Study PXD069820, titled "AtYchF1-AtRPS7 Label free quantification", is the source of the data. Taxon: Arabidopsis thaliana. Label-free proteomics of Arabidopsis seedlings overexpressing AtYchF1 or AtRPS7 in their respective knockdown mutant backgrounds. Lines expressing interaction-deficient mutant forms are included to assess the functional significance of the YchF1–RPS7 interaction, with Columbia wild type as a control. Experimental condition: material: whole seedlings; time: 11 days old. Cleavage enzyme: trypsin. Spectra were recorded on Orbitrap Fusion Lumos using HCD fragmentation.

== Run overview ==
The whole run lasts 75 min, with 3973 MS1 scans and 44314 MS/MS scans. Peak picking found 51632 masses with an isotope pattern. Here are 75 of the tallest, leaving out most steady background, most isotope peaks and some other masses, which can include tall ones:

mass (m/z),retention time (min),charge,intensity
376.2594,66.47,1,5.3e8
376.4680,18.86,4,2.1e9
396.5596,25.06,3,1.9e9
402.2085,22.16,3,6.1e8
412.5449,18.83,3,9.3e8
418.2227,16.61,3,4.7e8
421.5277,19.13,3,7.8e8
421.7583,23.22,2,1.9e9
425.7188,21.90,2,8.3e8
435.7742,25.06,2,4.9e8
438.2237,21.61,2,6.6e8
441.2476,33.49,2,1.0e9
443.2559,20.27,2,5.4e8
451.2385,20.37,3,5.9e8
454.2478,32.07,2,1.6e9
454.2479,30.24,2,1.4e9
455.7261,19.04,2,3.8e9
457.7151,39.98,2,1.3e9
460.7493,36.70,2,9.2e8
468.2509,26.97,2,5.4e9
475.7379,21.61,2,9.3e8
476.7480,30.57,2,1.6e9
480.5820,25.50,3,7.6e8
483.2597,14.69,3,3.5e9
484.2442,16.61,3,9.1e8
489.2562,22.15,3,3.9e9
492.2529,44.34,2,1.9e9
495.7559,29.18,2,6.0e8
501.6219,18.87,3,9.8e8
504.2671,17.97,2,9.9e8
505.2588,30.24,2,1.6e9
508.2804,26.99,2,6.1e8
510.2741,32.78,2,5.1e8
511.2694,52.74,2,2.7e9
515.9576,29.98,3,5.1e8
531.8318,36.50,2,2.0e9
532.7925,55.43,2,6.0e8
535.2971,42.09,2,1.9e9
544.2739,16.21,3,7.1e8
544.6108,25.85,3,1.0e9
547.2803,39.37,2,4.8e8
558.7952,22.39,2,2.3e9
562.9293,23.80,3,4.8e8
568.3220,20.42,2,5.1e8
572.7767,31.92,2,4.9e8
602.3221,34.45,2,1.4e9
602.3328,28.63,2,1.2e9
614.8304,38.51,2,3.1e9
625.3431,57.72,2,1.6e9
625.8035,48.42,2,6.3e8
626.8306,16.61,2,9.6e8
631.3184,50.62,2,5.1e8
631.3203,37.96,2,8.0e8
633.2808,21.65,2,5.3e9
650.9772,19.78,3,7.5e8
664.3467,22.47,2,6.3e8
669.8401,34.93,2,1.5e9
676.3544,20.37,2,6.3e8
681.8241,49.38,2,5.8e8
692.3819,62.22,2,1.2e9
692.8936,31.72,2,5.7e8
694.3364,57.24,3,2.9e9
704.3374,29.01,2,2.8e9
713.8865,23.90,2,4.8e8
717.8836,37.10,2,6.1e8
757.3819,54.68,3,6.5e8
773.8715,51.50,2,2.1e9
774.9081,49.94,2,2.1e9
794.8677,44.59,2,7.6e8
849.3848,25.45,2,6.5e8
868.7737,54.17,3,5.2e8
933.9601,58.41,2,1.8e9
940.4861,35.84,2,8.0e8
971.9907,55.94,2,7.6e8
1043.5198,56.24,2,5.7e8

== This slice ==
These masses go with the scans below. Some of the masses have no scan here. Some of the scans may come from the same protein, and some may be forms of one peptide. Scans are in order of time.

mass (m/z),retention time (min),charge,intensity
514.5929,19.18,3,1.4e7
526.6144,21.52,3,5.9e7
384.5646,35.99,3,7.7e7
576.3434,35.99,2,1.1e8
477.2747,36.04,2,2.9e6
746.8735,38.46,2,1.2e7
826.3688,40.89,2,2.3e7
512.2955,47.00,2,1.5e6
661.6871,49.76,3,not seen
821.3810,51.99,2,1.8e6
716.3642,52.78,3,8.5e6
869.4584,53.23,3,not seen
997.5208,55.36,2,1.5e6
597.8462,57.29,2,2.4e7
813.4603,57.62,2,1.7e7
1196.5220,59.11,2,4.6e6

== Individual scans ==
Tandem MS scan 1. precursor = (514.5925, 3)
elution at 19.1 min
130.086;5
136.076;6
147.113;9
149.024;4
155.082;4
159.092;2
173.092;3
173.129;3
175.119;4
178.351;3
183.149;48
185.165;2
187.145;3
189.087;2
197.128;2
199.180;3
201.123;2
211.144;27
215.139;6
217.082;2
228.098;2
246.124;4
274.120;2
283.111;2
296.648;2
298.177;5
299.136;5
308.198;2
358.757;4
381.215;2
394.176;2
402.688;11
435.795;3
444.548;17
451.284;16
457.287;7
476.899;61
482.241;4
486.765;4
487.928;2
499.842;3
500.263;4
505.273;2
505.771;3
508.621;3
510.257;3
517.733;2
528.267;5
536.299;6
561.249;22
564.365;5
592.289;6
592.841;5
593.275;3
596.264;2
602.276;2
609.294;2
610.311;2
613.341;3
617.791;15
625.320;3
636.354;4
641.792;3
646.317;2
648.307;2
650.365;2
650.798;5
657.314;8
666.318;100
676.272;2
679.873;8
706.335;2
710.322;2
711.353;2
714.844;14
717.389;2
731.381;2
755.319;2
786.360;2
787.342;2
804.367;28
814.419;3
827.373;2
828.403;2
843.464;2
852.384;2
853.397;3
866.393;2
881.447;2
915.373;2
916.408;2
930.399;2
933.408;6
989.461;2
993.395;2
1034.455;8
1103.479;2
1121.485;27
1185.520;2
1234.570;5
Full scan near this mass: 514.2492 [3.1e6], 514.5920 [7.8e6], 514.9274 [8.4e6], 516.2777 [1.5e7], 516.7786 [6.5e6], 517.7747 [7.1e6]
Annotated peaks: 666.318: y11++, 476.899: y12+++, 183.149: a2, 804.367: y6, 211.144: b2, 1121.485: y9, 561.249: y9++, 444.548: y11+++, 617.791: y10++, 714.844: y12++, 402.688: y6++, 147.113: y1, 657.314: y11-H2O++, 1034.455: y8, 592.289: y4, 933.408: y7, 1234.570: y10, 298.177: int(PLS), 130.086: y1-NH3, 528.267: int(PLSTE), 625.320: int(PPLSTE), 173.129: int(LS-CO), 189.087: int(ST), 786.360: y6-H2O, 296.648: y4++, 1103.479: y9-H2O, 201.123: int(LS), 787.342: y6-NH3, 517.733: y8++, 706.335: y12-NH3++, 308.198: b3, 394.176: y6-NH3++
Peptide call: LPPLSTEPDRC(cam)EK
Confidence: near certain

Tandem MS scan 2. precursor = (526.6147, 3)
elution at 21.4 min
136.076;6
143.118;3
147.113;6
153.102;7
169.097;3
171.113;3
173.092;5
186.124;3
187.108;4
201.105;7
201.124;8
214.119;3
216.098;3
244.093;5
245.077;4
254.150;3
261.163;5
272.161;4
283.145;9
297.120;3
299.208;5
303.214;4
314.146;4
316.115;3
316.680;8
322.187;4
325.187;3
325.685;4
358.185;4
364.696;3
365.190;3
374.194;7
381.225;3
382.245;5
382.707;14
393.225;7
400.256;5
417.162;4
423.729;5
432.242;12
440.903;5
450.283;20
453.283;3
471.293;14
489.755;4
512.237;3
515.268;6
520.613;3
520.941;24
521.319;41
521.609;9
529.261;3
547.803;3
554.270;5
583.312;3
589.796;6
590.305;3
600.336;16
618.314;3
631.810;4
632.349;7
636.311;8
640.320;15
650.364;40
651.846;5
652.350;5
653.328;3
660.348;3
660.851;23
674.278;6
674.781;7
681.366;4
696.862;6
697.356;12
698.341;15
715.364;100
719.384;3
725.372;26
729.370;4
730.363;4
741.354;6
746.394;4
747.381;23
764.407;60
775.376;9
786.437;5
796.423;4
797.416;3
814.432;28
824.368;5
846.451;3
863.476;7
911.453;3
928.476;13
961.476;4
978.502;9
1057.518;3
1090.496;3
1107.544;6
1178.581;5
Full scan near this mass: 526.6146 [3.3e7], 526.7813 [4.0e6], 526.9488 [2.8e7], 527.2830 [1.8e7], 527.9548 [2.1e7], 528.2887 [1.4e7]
Annotated peaks: 715.364: b7, 764.407: y6, 521.319: y4, 650.364: y5, 814.432: b8, 725.372: y13++, 520.941: precursor-NH3+++, 747.381: y6-NH3, 450.283: y3, 600.336: b6, 698.341: b7-NH3, 640.320: y11++, 471.293: b5, 382.707: y6++, 928.476: b9, 697.356: b7-H2O, 432.242: y7++, 978.502: y8, 316.680: y5-H2O++, 632.349: y5-H2O, 863.476: y7, 374.194: y6-NH3++, 147.113: y1, 1107.544: y9, 589.796: y10++, 696.862: y12++, 261.163: y4++, 299.208: b3, 244.093: int(NE), 382.245: b4-H2O, 786.437: a8, 173.092: int(TA), 400.256: b4, 1178.581: y10, 423.729: y7-NH3++, 961.476: y8-NH3, 272.161: int(GLT), 303.214: y2, 746.394: y6-H2O, 796.423: b8-H2O, 417.162: int(TAED), 489.755: y8++, 358.185: b7++, 325.685: y5++, 631.810: y11-NH3++, 245.077: int(ED), 169.097: b2-NH3, 316.115: int(AED), 143.118: int(GL-CO), 216.098: int(NE-CO), 453.283: b5-H2O, 1057.518: b10, 186.124: b2, 583.312: b6-NH3, 529.261: b10++, 846.451: y7-NH3, 254.150: int(GLT-H2O), 171.113: int(GL), 520.613: precursor-H2O+++, 214.119: int(VN), 911.453: b9-NH3
Peptide call: KGLTAEDVNEAFRK
Confidence: near certain

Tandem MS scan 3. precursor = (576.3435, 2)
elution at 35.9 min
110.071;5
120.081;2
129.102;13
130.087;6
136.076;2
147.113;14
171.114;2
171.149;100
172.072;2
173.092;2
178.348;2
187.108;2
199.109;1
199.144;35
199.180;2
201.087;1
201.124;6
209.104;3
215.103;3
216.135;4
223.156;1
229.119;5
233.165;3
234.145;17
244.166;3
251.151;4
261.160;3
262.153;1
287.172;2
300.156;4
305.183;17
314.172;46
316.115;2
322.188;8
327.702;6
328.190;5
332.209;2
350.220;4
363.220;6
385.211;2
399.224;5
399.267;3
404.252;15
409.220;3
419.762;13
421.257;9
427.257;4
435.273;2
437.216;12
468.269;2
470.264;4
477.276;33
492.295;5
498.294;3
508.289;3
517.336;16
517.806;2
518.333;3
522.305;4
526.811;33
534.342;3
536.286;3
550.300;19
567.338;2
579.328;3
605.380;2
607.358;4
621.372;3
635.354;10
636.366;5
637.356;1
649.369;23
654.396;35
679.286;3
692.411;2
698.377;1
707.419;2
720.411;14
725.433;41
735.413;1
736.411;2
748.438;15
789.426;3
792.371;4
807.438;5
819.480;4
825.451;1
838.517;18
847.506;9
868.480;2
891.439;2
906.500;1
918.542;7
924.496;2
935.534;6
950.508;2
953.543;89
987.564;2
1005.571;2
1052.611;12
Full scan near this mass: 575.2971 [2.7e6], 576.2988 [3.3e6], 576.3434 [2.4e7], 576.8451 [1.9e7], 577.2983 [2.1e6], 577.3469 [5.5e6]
Annotated peaks: 171.149: a2, 953.543: y9, 314.172: b3, 725.433: y7, 199.144: b2, 654.396: y6, 526.811: y10++, 477.276: y9++, 838.517: y8, 305.183: y3, 234.145: y2, 517.336: y5, 748.438: b7, 404.252: y4, 147.113: y1, 129.102: y1-H2O, 419.762: y8++, 437.216: int(DLAH), 1052.611: y10, 635.354: b6, 847.506: b8, 421.257: int(AHLV), 322.188: int(LAH), 918.542: b9, 130.087: y1-NH3, 327.702: y6++, 363.220: y7++, 201.124: int(DL-CO), 935.534: y9-H2O, 229.119: int(DL), 399.224: int(VDLA), 328.190: int(VDL), 110.071: imm H, 350.220: int(HLV), 427.257: b4, 216.135: y2-H2O, 251.151: int(HL), 300.156: int(DLA), 607.358: a6, 215.103: int(VD), 498.294: b5, 209.104: int(AH), 567.338: precursor-H2O++, 517.806: y10-H2O++, 435.273: int(LAHL), 987.564: b10-H2O, 707.419: y7-H2O, 171.114: int(VA), 1005.571: b10, 468.269: y9-H2O++, 187.108: int(VD-CO), 287.172: y3-H2O, 223.156: int(HL-CO)
Peptide call: VVDLAHLVASK
Confidence: near certain

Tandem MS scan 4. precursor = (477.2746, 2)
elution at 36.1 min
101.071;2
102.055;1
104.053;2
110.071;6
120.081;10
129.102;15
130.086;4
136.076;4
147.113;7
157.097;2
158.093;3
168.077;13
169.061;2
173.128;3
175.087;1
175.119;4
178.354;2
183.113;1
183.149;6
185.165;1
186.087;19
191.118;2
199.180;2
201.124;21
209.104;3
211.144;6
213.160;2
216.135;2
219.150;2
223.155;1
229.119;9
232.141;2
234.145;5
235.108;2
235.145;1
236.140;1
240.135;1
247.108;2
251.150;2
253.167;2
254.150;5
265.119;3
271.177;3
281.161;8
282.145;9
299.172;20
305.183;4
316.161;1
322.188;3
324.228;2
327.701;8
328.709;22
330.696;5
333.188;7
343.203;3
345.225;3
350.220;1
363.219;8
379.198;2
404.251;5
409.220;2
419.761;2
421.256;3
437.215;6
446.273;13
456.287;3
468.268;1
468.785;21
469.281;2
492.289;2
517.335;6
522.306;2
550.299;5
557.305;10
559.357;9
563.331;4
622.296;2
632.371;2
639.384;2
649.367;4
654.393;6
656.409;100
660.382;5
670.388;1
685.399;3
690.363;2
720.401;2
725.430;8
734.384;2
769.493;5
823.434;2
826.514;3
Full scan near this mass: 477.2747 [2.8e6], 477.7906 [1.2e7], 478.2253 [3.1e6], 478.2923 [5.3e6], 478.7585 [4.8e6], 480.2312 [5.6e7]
Against scan 3, this peptide measures about 198.14 Da lighter. The peaks in common include that scan's y3, y4, y5, y6, y6++, y7, y7++ and y8++. Shifted by that mass: scan 3's b4 to 229.119 (b2 here), b6 to 437.215 (b4 here), b7 to 550.299 (b5 here), b8 to 649.367 (b6 here), b9 to 720.401 (b7 here).
Annotated peaks: 201.124: a2, 129.102: y1-H2O, 229.119: b2, 282.145: b3-H2O, 363.219: y7++, 327.701: y6++, 725.430: y7, 147.113: y1, 517.335: y5, 654.393: y6, 437.215: b4, 110.071: imm H, 550.299: b5, 234.145: y2, 404.251: y4, 305.183: y3, 130.086: y1-NH3, 649.367: b6, 322.188: int(LAH), 421.256: int(AHLV), 216.135: y2-H2O, 419.761: y8++, 522.306: a5, 720.401: b7, 409.220: a4, 350.220: int(HLV), 468.268: precursor-H2O++
Peptide call: DLAHLVASK
Confidence: near certain

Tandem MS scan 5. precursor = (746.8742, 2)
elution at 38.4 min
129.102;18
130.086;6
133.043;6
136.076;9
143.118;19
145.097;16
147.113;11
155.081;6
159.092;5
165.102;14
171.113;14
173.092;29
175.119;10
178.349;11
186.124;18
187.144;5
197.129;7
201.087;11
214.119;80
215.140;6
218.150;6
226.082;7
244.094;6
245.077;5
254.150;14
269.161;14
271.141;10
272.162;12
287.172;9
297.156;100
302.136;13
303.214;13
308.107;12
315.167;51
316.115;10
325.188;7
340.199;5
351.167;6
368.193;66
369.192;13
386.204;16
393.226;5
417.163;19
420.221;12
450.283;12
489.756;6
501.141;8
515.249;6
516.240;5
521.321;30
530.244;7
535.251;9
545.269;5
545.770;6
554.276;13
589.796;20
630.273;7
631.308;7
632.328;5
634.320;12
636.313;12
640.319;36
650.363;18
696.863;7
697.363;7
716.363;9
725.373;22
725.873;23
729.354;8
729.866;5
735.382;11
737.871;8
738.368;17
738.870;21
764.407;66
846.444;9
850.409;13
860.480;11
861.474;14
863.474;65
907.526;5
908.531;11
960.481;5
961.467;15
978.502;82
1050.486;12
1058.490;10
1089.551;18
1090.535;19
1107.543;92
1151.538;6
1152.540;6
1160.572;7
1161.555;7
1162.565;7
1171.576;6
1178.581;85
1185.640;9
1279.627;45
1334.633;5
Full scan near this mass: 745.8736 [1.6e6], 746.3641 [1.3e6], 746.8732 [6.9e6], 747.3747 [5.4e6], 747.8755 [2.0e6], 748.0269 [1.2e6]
Compared with scan 2, this peptide measures about 85.09 Da lighter. Shared peaks include that scan's y7, y8, y8++, y9, y10, y10++, y11++ and y12++. Moved by the same mass: scan 2's b3 to 214.119 (b2 here), b4 to 315.167 (b3 here), b5 to 386.204 (b4 here), b6 to 515.249 (b5 here), b7 to 630.273 (b6 here).
Annotated peaks: 297.156: b3-H2O, 1107.543: y9, 1178.581: y10, 978.502: y8, 214.119: b2, 764.407: y6, 368.193: b4-H2O, 863.474: y7, 315.167: b3, 1279.627: y11, 640.319: y11++, 521.321: y4, 173.092: int(TA), 738.870: precursor-NH3++ isotope, 589.796: y10++, 417.163: int(TAED), 129.102: y1-H2O, 186.124: a2, 650.363: y5, 738.368: precursor-NH3++, 386.204: b4, 145.097: int(TA-CO), 961.467: y8-NH3, 303.214: y2, 554.276: y9++, 302.136: int(TAE), 450.283: y3, 147.113: y1, 201.087: int(AE), 316.115: int(AED), 287.172: a3, 846.444: y7-NH3, 737.871: precursor-H2O++, 630.273: b6, 226.082: int(NE-H2O), 631.308: y11-H2O++, 697.363: y12++ isotope, 696.863: y12++, 1160.572: y10-H2O, 197.129: int(LT-H2O), 1162.565: y10-NH3 isotope, 1161.555: y10-NH3, 545.770: y9-H2O++ isotope, 155.081: int(TA-H2O), 515.249: b5, 215.140: int(LT), 244.094: int(NE), 489.756: y8++, 130.086: y1-NH3, 187.144: int(LT-CO), 245.077: int(ED), 545.269: y9-H2O++
Peptide call: (carb)-GLTAEDVNEAFRK
Confidence: very likely

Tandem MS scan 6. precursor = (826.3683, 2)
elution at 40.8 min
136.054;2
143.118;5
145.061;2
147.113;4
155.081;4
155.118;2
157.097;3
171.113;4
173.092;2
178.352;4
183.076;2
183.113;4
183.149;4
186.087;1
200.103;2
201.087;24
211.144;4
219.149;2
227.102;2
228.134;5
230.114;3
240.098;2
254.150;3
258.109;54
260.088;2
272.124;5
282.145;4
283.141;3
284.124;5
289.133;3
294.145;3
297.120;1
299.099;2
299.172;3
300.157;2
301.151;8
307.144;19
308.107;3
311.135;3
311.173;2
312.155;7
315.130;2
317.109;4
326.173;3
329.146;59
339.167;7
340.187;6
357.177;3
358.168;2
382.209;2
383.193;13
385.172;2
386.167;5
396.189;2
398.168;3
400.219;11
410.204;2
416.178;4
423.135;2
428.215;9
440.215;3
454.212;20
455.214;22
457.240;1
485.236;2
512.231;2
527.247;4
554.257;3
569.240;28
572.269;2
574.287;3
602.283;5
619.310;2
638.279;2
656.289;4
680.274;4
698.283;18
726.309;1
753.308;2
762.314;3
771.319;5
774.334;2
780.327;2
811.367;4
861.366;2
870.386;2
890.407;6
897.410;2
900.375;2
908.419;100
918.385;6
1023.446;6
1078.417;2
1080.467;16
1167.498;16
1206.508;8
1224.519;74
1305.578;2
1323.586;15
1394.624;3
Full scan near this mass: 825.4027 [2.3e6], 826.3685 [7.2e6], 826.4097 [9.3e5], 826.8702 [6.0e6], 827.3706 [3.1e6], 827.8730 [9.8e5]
Annotated peaks: 908.419: y7, 1224.519: y11, 329.146: b4, 258.109: b3, 569.240: y4, 201.087: int(AE), 455.214: int(DPLE), 454.212: y3, 307.144: y2, 698.283: y5, 1167.498: y10, 1080.467: y9, 1323.586: y12, 383.193: int(GDPL), 400.219: a5, 428.215: b5, 301.151: a4, 1206.508: y11-H2O, 890.407: y7-H2O, 340.187: int(PLE), 1023.446: y8, 272.124: int(AEA), 143.118: int(AV-CO), 228.134: int(AVG), 602.283: int(PLEDF), 317.109: int(GSGD), 211.144: int(PL), 811.367: y6, 147.113: y1, 282.145: int(EAV-H2O), 680.274: y5-H2O, 171.113: int(AV), 183.149: int(PL-CO), 762.314: int(PLEDFC(cam)), 1394.624: y13, 308.107: int(FC(cam)), 230.114: a3, 357.177: int(EAVG), 289.133: y2-H2O, 157.097: int(VG), 326.173: int(DPL), 311.135: b4-H2O, 554.257: b7-H2O, 183.076: int(AE-H2O), 173.092: int(AE-CO), 410.204: b5-H2O, 485.236: b6, 512.231: y8++, 423.135: int(DFC(cam)), 300.157: int(EAV), 1305.578: y12-H2O, 572.269: b7, 145.061: int(GS), 260.088: int(SGD), 240.098: b3-H2O, 726.309: b9-H2O, 457.240: a6
Peptide call: GAEAVGSGDPLEDFC(cam)K
Confidence: near certain

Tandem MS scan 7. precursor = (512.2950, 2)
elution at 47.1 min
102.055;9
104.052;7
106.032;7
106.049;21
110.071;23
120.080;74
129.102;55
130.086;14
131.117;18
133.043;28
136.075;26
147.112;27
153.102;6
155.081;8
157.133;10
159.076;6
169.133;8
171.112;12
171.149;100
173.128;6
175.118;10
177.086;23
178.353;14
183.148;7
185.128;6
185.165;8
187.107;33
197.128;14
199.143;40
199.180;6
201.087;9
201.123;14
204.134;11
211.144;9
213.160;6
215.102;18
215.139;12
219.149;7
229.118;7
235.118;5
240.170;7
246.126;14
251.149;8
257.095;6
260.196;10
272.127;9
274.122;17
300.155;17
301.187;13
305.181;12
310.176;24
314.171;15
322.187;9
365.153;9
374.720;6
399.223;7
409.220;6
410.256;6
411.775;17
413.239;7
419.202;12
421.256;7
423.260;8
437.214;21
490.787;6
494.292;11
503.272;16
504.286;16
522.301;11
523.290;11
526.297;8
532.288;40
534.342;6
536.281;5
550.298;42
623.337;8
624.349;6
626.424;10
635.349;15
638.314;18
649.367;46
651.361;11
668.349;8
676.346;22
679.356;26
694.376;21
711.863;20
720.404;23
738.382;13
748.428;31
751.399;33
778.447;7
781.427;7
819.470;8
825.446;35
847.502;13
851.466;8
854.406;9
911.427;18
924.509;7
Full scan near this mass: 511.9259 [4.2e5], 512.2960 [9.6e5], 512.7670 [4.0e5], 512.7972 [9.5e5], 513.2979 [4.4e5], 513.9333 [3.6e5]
Relative to scan 3, the neutral mass is about 128.10 Da lighter. Recurring here: scan 3's b2, b3, b6, b7 and b8. Moved by the same mass: scan 3's y2 to 106.049 (y1 here), y3 to 177.086 (y2 here), y6 to 526.297 (y5 here), y9 to 825.446 (y8 here), y10 to 924.509 (y9 here).
Annotated peaks: 171.149: a2, 199.143: b2, 825.446: y8, 748.428: b7, 177.086: y2, 110.071: imm H, 437.214: int(DLAH), 106.049: y1, 300.155: int(DLA), 635.349: b6, 314.171: b3, 847.502: b8, 322.187: int(LAH), 526.297: y5, 924.509: y9, 399.223: int(VDLA), 421.256: int(AHLV), 159.076: y2-H2O, 374.720: b7++
Peptide call: VVDLAHLVAS
Confidence: near certain

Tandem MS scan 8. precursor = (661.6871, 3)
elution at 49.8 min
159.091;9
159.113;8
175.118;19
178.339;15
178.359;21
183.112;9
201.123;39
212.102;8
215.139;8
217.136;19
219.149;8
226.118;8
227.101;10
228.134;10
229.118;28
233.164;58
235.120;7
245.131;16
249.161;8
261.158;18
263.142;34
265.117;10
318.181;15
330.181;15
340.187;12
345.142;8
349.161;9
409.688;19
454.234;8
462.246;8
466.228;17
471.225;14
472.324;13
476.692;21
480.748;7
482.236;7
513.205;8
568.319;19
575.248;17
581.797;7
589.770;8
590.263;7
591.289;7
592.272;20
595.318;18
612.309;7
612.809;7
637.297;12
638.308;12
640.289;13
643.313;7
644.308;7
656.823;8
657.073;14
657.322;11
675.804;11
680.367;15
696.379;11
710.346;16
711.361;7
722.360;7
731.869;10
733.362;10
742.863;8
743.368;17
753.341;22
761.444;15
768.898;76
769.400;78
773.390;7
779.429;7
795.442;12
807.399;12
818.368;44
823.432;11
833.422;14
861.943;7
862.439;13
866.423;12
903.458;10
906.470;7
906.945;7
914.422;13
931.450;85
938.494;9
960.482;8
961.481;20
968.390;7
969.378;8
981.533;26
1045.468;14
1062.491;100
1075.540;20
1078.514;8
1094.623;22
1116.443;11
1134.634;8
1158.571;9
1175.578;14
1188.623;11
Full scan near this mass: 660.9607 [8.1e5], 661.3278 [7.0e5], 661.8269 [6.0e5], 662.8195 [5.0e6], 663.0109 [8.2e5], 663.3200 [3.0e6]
Annotated peaks: 769.400: y14++ isotope, 768.898: y14++, 233.164: a2, 1075.540: y9, 261.158: b2, 330.181: b3-H2O, 833.422: y7, 862.439: y16++ isotope, 1188.623: y10, 711.361: y13-H2O++, 861.943: y16++
Peptide call: FISVPGGHIEITEEDLVK
Confidence: very likely

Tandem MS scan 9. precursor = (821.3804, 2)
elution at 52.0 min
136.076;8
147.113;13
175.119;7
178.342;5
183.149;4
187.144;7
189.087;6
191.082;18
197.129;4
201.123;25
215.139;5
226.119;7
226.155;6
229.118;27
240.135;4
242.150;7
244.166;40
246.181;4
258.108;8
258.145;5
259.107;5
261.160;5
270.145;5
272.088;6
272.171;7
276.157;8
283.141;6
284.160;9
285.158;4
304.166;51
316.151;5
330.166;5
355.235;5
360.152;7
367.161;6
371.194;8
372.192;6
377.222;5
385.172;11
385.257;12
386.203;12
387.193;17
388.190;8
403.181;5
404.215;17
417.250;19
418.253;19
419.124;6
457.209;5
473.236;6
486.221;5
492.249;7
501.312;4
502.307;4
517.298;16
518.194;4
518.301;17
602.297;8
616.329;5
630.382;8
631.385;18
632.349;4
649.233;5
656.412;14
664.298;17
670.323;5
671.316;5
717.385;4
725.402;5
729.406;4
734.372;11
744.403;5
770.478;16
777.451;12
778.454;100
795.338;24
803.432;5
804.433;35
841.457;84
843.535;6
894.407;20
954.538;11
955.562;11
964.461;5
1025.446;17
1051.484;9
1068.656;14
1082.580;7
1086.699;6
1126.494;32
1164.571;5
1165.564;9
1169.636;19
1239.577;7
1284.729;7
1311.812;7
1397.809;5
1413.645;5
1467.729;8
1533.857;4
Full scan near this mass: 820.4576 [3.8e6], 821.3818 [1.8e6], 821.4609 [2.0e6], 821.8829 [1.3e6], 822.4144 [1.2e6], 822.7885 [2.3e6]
Annotated peaks: 1126.494: y10, 229.118: b2, 201.123: a2, 795.338: y7, 894.407: y8, 1025.446: y9, 664.298: y6, 147.113: y1, 385.172: b4-H2O, 492.249: y4, 1239.577: y11, 403.181: b4, 377.222: y3, 316.151: b3, 1413.645: y13, 246.181: y2
Peptide call: IDSSLTMVMGDDMVK
Confidence: near certain

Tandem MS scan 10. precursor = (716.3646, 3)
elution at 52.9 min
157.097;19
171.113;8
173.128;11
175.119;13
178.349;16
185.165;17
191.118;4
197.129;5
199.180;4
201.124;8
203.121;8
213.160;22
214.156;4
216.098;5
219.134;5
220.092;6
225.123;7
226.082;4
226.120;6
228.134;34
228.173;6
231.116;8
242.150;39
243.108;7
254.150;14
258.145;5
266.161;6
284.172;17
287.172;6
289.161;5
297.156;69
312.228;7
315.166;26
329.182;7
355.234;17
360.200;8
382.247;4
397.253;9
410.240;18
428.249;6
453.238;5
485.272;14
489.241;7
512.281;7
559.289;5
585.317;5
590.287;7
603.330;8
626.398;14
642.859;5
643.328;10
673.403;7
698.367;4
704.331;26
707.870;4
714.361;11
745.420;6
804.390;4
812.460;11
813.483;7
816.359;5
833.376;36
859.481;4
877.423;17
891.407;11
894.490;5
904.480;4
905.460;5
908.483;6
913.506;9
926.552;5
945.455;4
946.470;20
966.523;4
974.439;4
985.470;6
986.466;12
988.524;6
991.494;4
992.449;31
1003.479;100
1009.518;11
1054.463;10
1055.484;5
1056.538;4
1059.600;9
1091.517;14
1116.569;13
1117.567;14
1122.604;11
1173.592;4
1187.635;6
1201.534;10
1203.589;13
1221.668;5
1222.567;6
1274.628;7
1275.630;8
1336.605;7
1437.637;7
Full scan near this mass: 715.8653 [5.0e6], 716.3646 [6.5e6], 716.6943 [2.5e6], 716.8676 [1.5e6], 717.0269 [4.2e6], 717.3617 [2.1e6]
Annotated peaks: 242.150: b2, 992.449: y8, 355.234: b3, 284.172: y2, 877.423: y7, 1091.517: y9, 714.361: y6, 643.328: y5, 397.253: y3, 225.123: b2-NH3, 512.281: y4, 1437.637: y12, 1336.605: y11, 1222.567: y10, 266.161: y2-H2O, 908.483: b8-NH3, 1056.538: b9, 214.156: a2, 974.439: y8-H2O
Peptide call: IQLLNQTNMVDYAMDIHK
Confidence: very likely

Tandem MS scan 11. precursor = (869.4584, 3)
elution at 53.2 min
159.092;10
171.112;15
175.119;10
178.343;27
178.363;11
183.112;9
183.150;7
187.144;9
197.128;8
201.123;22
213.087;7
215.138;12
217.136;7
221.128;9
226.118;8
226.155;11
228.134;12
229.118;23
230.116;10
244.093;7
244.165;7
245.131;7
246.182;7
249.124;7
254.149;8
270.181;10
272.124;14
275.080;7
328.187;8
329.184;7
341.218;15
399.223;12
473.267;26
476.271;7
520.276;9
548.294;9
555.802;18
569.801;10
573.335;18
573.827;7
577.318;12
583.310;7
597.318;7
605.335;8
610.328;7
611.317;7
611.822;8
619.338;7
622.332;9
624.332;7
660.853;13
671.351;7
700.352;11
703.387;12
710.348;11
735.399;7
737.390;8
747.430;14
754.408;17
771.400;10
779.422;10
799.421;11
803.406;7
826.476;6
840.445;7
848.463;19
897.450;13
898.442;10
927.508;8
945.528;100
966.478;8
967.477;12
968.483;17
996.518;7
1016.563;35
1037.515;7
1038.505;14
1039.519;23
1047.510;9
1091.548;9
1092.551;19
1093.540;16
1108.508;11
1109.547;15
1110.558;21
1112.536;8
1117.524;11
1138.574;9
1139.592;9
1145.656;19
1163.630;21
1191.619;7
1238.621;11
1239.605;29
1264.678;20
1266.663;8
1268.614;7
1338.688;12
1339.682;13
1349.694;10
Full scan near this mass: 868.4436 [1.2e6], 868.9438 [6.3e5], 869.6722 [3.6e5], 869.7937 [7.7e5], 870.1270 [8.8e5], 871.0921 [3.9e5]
Annotated peaks: -
Peptide call: no confident match
A peptide near this m/z would explain some peaks: GLVEVEAAAC(cam)LC(cam)TTLK (2+), giving 171.112: b2, 270.181: b3, 399.223: b4, 840.445: b9, 966.478: y8, 1037.515: y9

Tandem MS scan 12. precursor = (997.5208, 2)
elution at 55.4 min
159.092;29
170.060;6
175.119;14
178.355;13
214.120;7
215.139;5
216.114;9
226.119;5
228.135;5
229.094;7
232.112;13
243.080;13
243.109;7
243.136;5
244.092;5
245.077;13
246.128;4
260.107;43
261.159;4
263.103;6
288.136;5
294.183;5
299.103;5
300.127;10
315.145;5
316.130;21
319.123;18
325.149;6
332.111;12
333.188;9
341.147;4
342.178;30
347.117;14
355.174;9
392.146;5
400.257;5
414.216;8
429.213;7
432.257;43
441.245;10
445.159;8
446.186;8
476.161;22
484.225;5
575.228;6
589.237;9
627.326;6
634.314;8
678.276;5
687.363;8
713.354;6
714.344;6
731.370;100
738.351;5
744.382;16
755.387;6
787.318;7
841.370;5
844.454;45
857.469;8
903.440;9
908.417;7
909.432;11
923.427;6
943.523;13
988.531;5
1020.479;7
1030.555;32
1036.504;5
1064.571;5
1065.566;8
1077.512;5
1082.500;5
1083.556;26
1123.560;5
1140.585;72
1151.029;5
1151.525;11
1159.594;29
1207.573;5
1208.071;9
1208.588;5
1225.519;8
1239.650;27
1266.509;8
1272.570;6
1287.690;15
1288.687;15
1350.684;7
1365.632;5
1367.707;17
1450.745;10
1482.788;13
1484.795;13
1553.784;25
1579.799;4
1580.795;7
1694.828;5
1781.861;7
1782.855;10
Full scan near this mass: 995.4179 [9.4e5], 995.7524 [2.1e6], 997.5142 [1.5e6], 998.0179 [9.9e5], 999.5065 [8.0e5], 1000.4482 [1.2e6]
Annotated peaks: 1140.585: y12, 342.178: b3, 159.092: imm W, 1239.650: y13, 1083.556: y11, 1553.784: y15, 1367.707: y14, 744.382: y8, 175.119: y1, 441.245: b4, 1065.566: y11-H2O, 687.363: y7, 857.469: y9, 414.216: int(QVW), 214.120: b2, 1350.684: y14-NH3, 627.326: b5, 755.387: b6, 325.149: b3-NH3, 1123.560: y12-NH3, 738.351: b6-NH3
Peptide call: VNQVWQVGPELGPGGMIGR
Confidence: near certain

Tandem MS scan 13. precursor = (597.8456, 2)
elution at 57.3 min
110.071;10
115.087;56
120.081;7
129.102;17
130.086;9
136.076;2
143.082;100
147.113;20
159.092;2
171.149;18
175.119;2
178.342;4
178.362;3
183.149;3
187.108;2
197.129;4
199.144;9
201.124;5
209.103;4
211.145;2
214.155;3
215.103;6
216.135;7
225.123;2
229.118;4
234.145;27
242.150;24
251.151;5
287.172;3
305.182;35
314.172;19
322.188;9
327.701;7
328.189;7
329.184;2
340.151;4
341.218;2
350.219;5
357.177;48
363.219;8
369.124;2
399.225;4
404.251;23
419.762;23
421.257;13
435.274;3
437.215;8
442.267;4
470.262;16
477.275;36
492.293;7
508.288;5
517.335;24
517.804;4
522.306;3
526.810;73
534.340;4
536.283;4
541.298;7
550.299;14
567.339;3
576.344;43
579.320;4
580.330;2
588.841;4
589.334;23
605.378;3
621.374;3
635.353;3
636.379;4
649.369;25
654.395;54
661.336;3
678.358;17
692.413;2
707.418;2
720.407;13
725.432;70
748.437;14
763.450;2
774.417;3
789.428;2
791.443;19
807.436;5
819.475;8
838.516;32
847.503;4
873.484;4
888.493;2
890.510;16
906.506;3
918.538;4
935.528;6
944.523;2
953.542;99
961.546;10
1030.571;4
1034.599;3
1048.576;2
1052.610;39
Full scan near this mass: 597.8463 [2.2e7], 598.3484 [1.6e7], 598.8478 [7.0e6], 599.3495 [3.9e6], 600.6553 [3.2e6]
Relative to scan 3, this peptide measures about 43.00 Da heavier. Shared peaks include that scan's y7, y7++, y8, y8++, y9, y9++, y10 and y10++. Shifted by that mass: that scan's b2 to 242.150, b3 to 357.177, b4 to 470.262, b5 to 541.298, b6 to 678.358.
Annotated peaks: 143.082: b1, 953.542: y9, 526.810: y10++, 725.432: y7, 115.087: a1, 654.395: y6, 357.177: b3, 1052.610: y10, 477.275: y9++, 305.182: y3, 838.516: y8, 234.145: y2, 242.150: b2, 517.335: y5, 589.334: precursor-NH3++, 404.251: y4, 419.762: y8++, 147.113: y1, 791.443: b7, 678.358: b6, 129.102: y1-H2O, 470.262: b4, 890.510: b8, 421.257: int(AHLV), 961.546: b9, 110.071: imm H, 322.188: int(LAH), 130.086: y1-NH3, 363.219: y7++, 437.215: int(DLAH), 541.298: b5, 328.189: int(VDL), 216.135: y2-H2O, 327.701: y6++, 935.528: y9-H2O, 215.103: int(VD), 350.219: int(HLV), 251.151: int(HL), 201.124: int(DL-CO), 229.118: int(DL), 442.267: a4, 517.804: y10-H2O++, 1030.571: b10-H2O, 399.225: int(VDLA), 209.103: int(AH), 636.379: y6-H2O, 588.841: precursor-H2O++, 287.172: y3-H2O, 214.155: a2, 435.274: int(LAHL), 1034.599: y10-H2O, 707.418: y7-H2O, 763.450: a7, 329.184: a3, 187.108: int(VD-CO), 1048.576: b10
Peptide call: (carb)-VVDLAHLVASK
Confidence: likely

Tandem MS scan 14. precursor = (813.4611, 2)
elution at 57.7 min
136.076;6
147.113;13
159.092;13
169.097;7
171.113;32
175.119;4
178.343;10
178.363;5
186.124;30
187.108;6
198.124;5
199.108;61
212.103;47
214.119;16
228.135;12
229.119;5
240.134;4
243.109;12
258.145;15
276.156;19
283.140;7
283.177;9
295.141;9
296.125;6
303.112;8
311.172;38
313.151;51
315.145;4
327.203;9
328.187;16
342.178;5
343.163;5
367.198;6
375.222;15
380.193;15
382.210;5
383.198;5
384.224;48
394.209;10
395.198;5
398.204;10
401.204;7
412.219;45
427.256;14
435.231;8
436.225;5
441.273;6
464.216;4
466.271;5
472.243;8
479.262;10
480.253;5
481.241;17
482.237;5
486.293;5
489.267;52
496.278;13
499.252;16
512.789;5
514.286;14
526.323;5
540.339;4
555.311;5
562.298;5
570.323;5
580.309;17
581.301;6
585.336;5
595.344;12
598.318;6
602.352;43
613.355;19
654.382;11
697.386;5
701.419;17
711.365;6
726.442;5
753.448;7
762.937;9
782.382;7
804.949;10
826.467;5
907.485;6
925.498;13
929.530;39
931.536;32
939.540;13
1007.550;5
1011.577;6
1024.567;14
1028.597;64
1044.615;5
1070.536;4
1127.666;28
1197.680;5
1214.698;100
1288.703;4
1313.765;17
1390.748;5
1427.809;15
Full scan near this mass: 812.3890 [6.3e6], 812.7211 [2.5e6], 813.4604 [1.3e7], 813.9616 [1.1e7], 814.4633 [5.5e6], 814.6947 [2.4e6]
Annotated peaks: 1214.698: y11, 1028.597: y9, 199.108: b2, 489.267: y4, 313.151: b3, 384.224: a4, 212.103: int(PN), 412.219: b4, 602.352: y5, 929.530: y8, 311.172: int(PNV), 171.113: a2, 186.124: int(NV-CO), 1127.666: y10, 276.156: y2, 481.241: b5-H2O, 701.419: y6, 1313.765: y12, 580.309: b6-H2O, 214.119: int(NV), 499.252: b5, 328.187: int(VDL), 258.145: y2-H2O, 1427.809: y13, 375.222: y3, 1024.567: b10, 427.256: int(VVDL), 147.113: y1, 925.498: b9, 228.135: int(IN), 398.204: int(PNVS), 394.209: b4-H2O, 804.949: precursor-NH3++, 295.141: b3-H2O, 327.203: int(VIN), 762.937: y14++, 472.243: y4-NH3, 169.097: int(VS-H2O), 401.204: int(SVVD), 598.318: b6, 187.108: int(VS), 1011.577: y9-NH3, 441.273: int(DLVI), 296.125: b3-NH3, 907.485: b9-H2O, 1007.550: b10-NH3, 229.119: int(DL), 343.163: int(NVE), 697.386: b7, 570.323: a6, 1197.680: y11-NH3
Peptide call: TPNVSVVDLVINVEK
Confidence: near certain

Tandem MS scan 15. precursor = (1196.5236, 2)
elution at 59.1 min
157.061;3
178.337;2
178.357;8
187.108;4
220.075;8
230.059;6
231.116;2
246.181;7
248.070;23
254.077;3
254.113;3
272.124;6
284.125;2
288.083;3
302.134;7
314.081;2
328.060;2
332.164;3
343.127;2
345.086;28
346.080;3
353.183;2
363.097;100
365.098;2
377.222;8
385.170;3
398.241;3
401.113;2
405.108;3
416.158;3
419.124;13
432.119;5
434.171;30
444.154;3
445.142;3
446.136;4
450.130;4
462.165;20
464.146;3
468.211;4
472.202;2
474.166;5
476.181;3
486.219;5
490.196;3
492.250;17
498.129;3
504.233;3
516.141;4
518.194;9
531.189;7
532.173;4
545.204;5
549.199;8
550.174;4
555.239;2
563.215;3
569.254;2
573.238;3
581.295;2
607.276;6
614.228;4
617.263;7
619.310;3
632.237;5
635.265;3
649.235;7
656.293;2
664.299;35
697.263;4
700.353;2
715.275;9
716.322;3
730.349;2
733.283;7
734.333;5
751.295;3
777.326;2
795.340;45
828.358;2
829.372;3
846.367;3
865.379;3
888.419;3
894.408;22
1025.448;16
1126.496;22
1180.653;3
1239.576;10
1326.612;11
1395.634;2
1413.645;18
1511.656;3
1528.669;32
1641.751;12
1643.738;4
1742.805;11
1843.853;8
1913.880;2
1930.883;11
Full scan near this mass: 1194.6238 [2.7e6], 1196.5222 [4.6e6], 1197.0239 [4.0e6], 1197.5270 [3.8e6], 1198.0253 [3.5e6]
Compared with scan 9, this peptide measures about 750.29 Da heavier. The peaks in common include that scan's y4, y6, y7, y8, y9, y10, y11 and y13.
Annotated peaks: 363.097: b3, 795.340: y7, 664.299: y6, 1528.669: y14, 434.171: a4, 345.086: b3-H2O, 248.070: b2, 894.408: y8, 1126.496: y10, 462.165: b4, 1413.645: y13, 492.250: y4, 1025.448: y9, 419.124: int(MGDD), 1641.751: y15, 1742.805: y16, 1930.883: y18, 1326.612: y12, 1239.576: y11, 377.222: y3, 1843.853: y17, 549.199: b5, 220.075: a2, 246.181: y2, 531.189: b5-H2O, 733.283: b7-H2O, 302.134: int(SDV), 230.059: b2-H2O, 607.276: y5, 632.237: b6-H2O, 187.108: int(VS), 751.295: b7, 288.083: int(GDD), 846.367: b8-H2O, 444.154: b4-H2O, 1511.656: y14-NH3, 332.164: int(TMV), 777.326: y7-H2O, 231.116: int(MV), 284.125: int(SDV-H2O), 1395.634: y13-H2O
Peptide call: C(cam)SDVSTTIDSSLTMVMGDDMVK
Confidence: near certain

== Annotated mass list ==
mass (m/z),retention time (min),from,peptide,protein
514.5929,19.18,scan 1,LPPLSTEPDRC(cam)EK,TL17
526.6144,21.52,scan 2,KGLTAEDVNEAFRK,GAPB
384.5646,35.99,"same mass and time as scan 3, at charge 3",VVDLAHLVASK,GAPB
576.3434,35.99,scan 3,VVDLAHLVASK,GAPB
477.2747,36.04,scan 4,DLAHLVASK,GAPB
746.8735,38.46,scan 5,(carb)-GLTAEDVNEAFRK,GAPB
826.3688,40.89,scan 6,GAEAVGSGDPLEDFC(cam)K,GAPB
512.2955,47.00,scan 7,VVDLAHLVAS,GAPB
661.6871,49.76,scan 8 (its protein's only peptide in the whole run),FISVPGGHIEITEEDLVK,Alpha/beta-Hydrolases superfamily protein (A0A5S9XTF3) (rests on one peptide)
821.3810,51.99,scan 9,IDSSLTMVMGDDMVK,GAPB (or a close relative)
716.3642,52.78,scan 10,IQLLNQTNMVDYAMDIHK,TIF3E1
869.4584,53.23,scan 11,unknown,-
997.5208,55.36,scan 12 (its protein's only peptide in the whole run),VNQVWQVGPELGPGGMIGR,At3g25290 (rests on one peptide)
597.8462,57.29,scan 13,(carb)-VVDLAHLVASK (uncertain),"GAPB, if the peptide is right"
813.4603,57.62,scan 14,TPNVSVVDLVINVEK,GAPB
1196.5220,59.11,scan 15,C(cam)SDVSTTIDSSLTMVMGDDMVK,GAPB

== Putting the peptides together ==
- Scans 2, 3, 4, 5, 6, 7, 9, 14 and 15: 9 peptides of Glyceraldehyde-3-phosphate dehydrogenase GAPB, chloroplastic (GAPB, P25857). These scans cover residues 319-347, 371-392, 407-417 and 420-435 of its 447 residues. 1 of the peptides could also come from a close relative. Scan 13 may belong here too.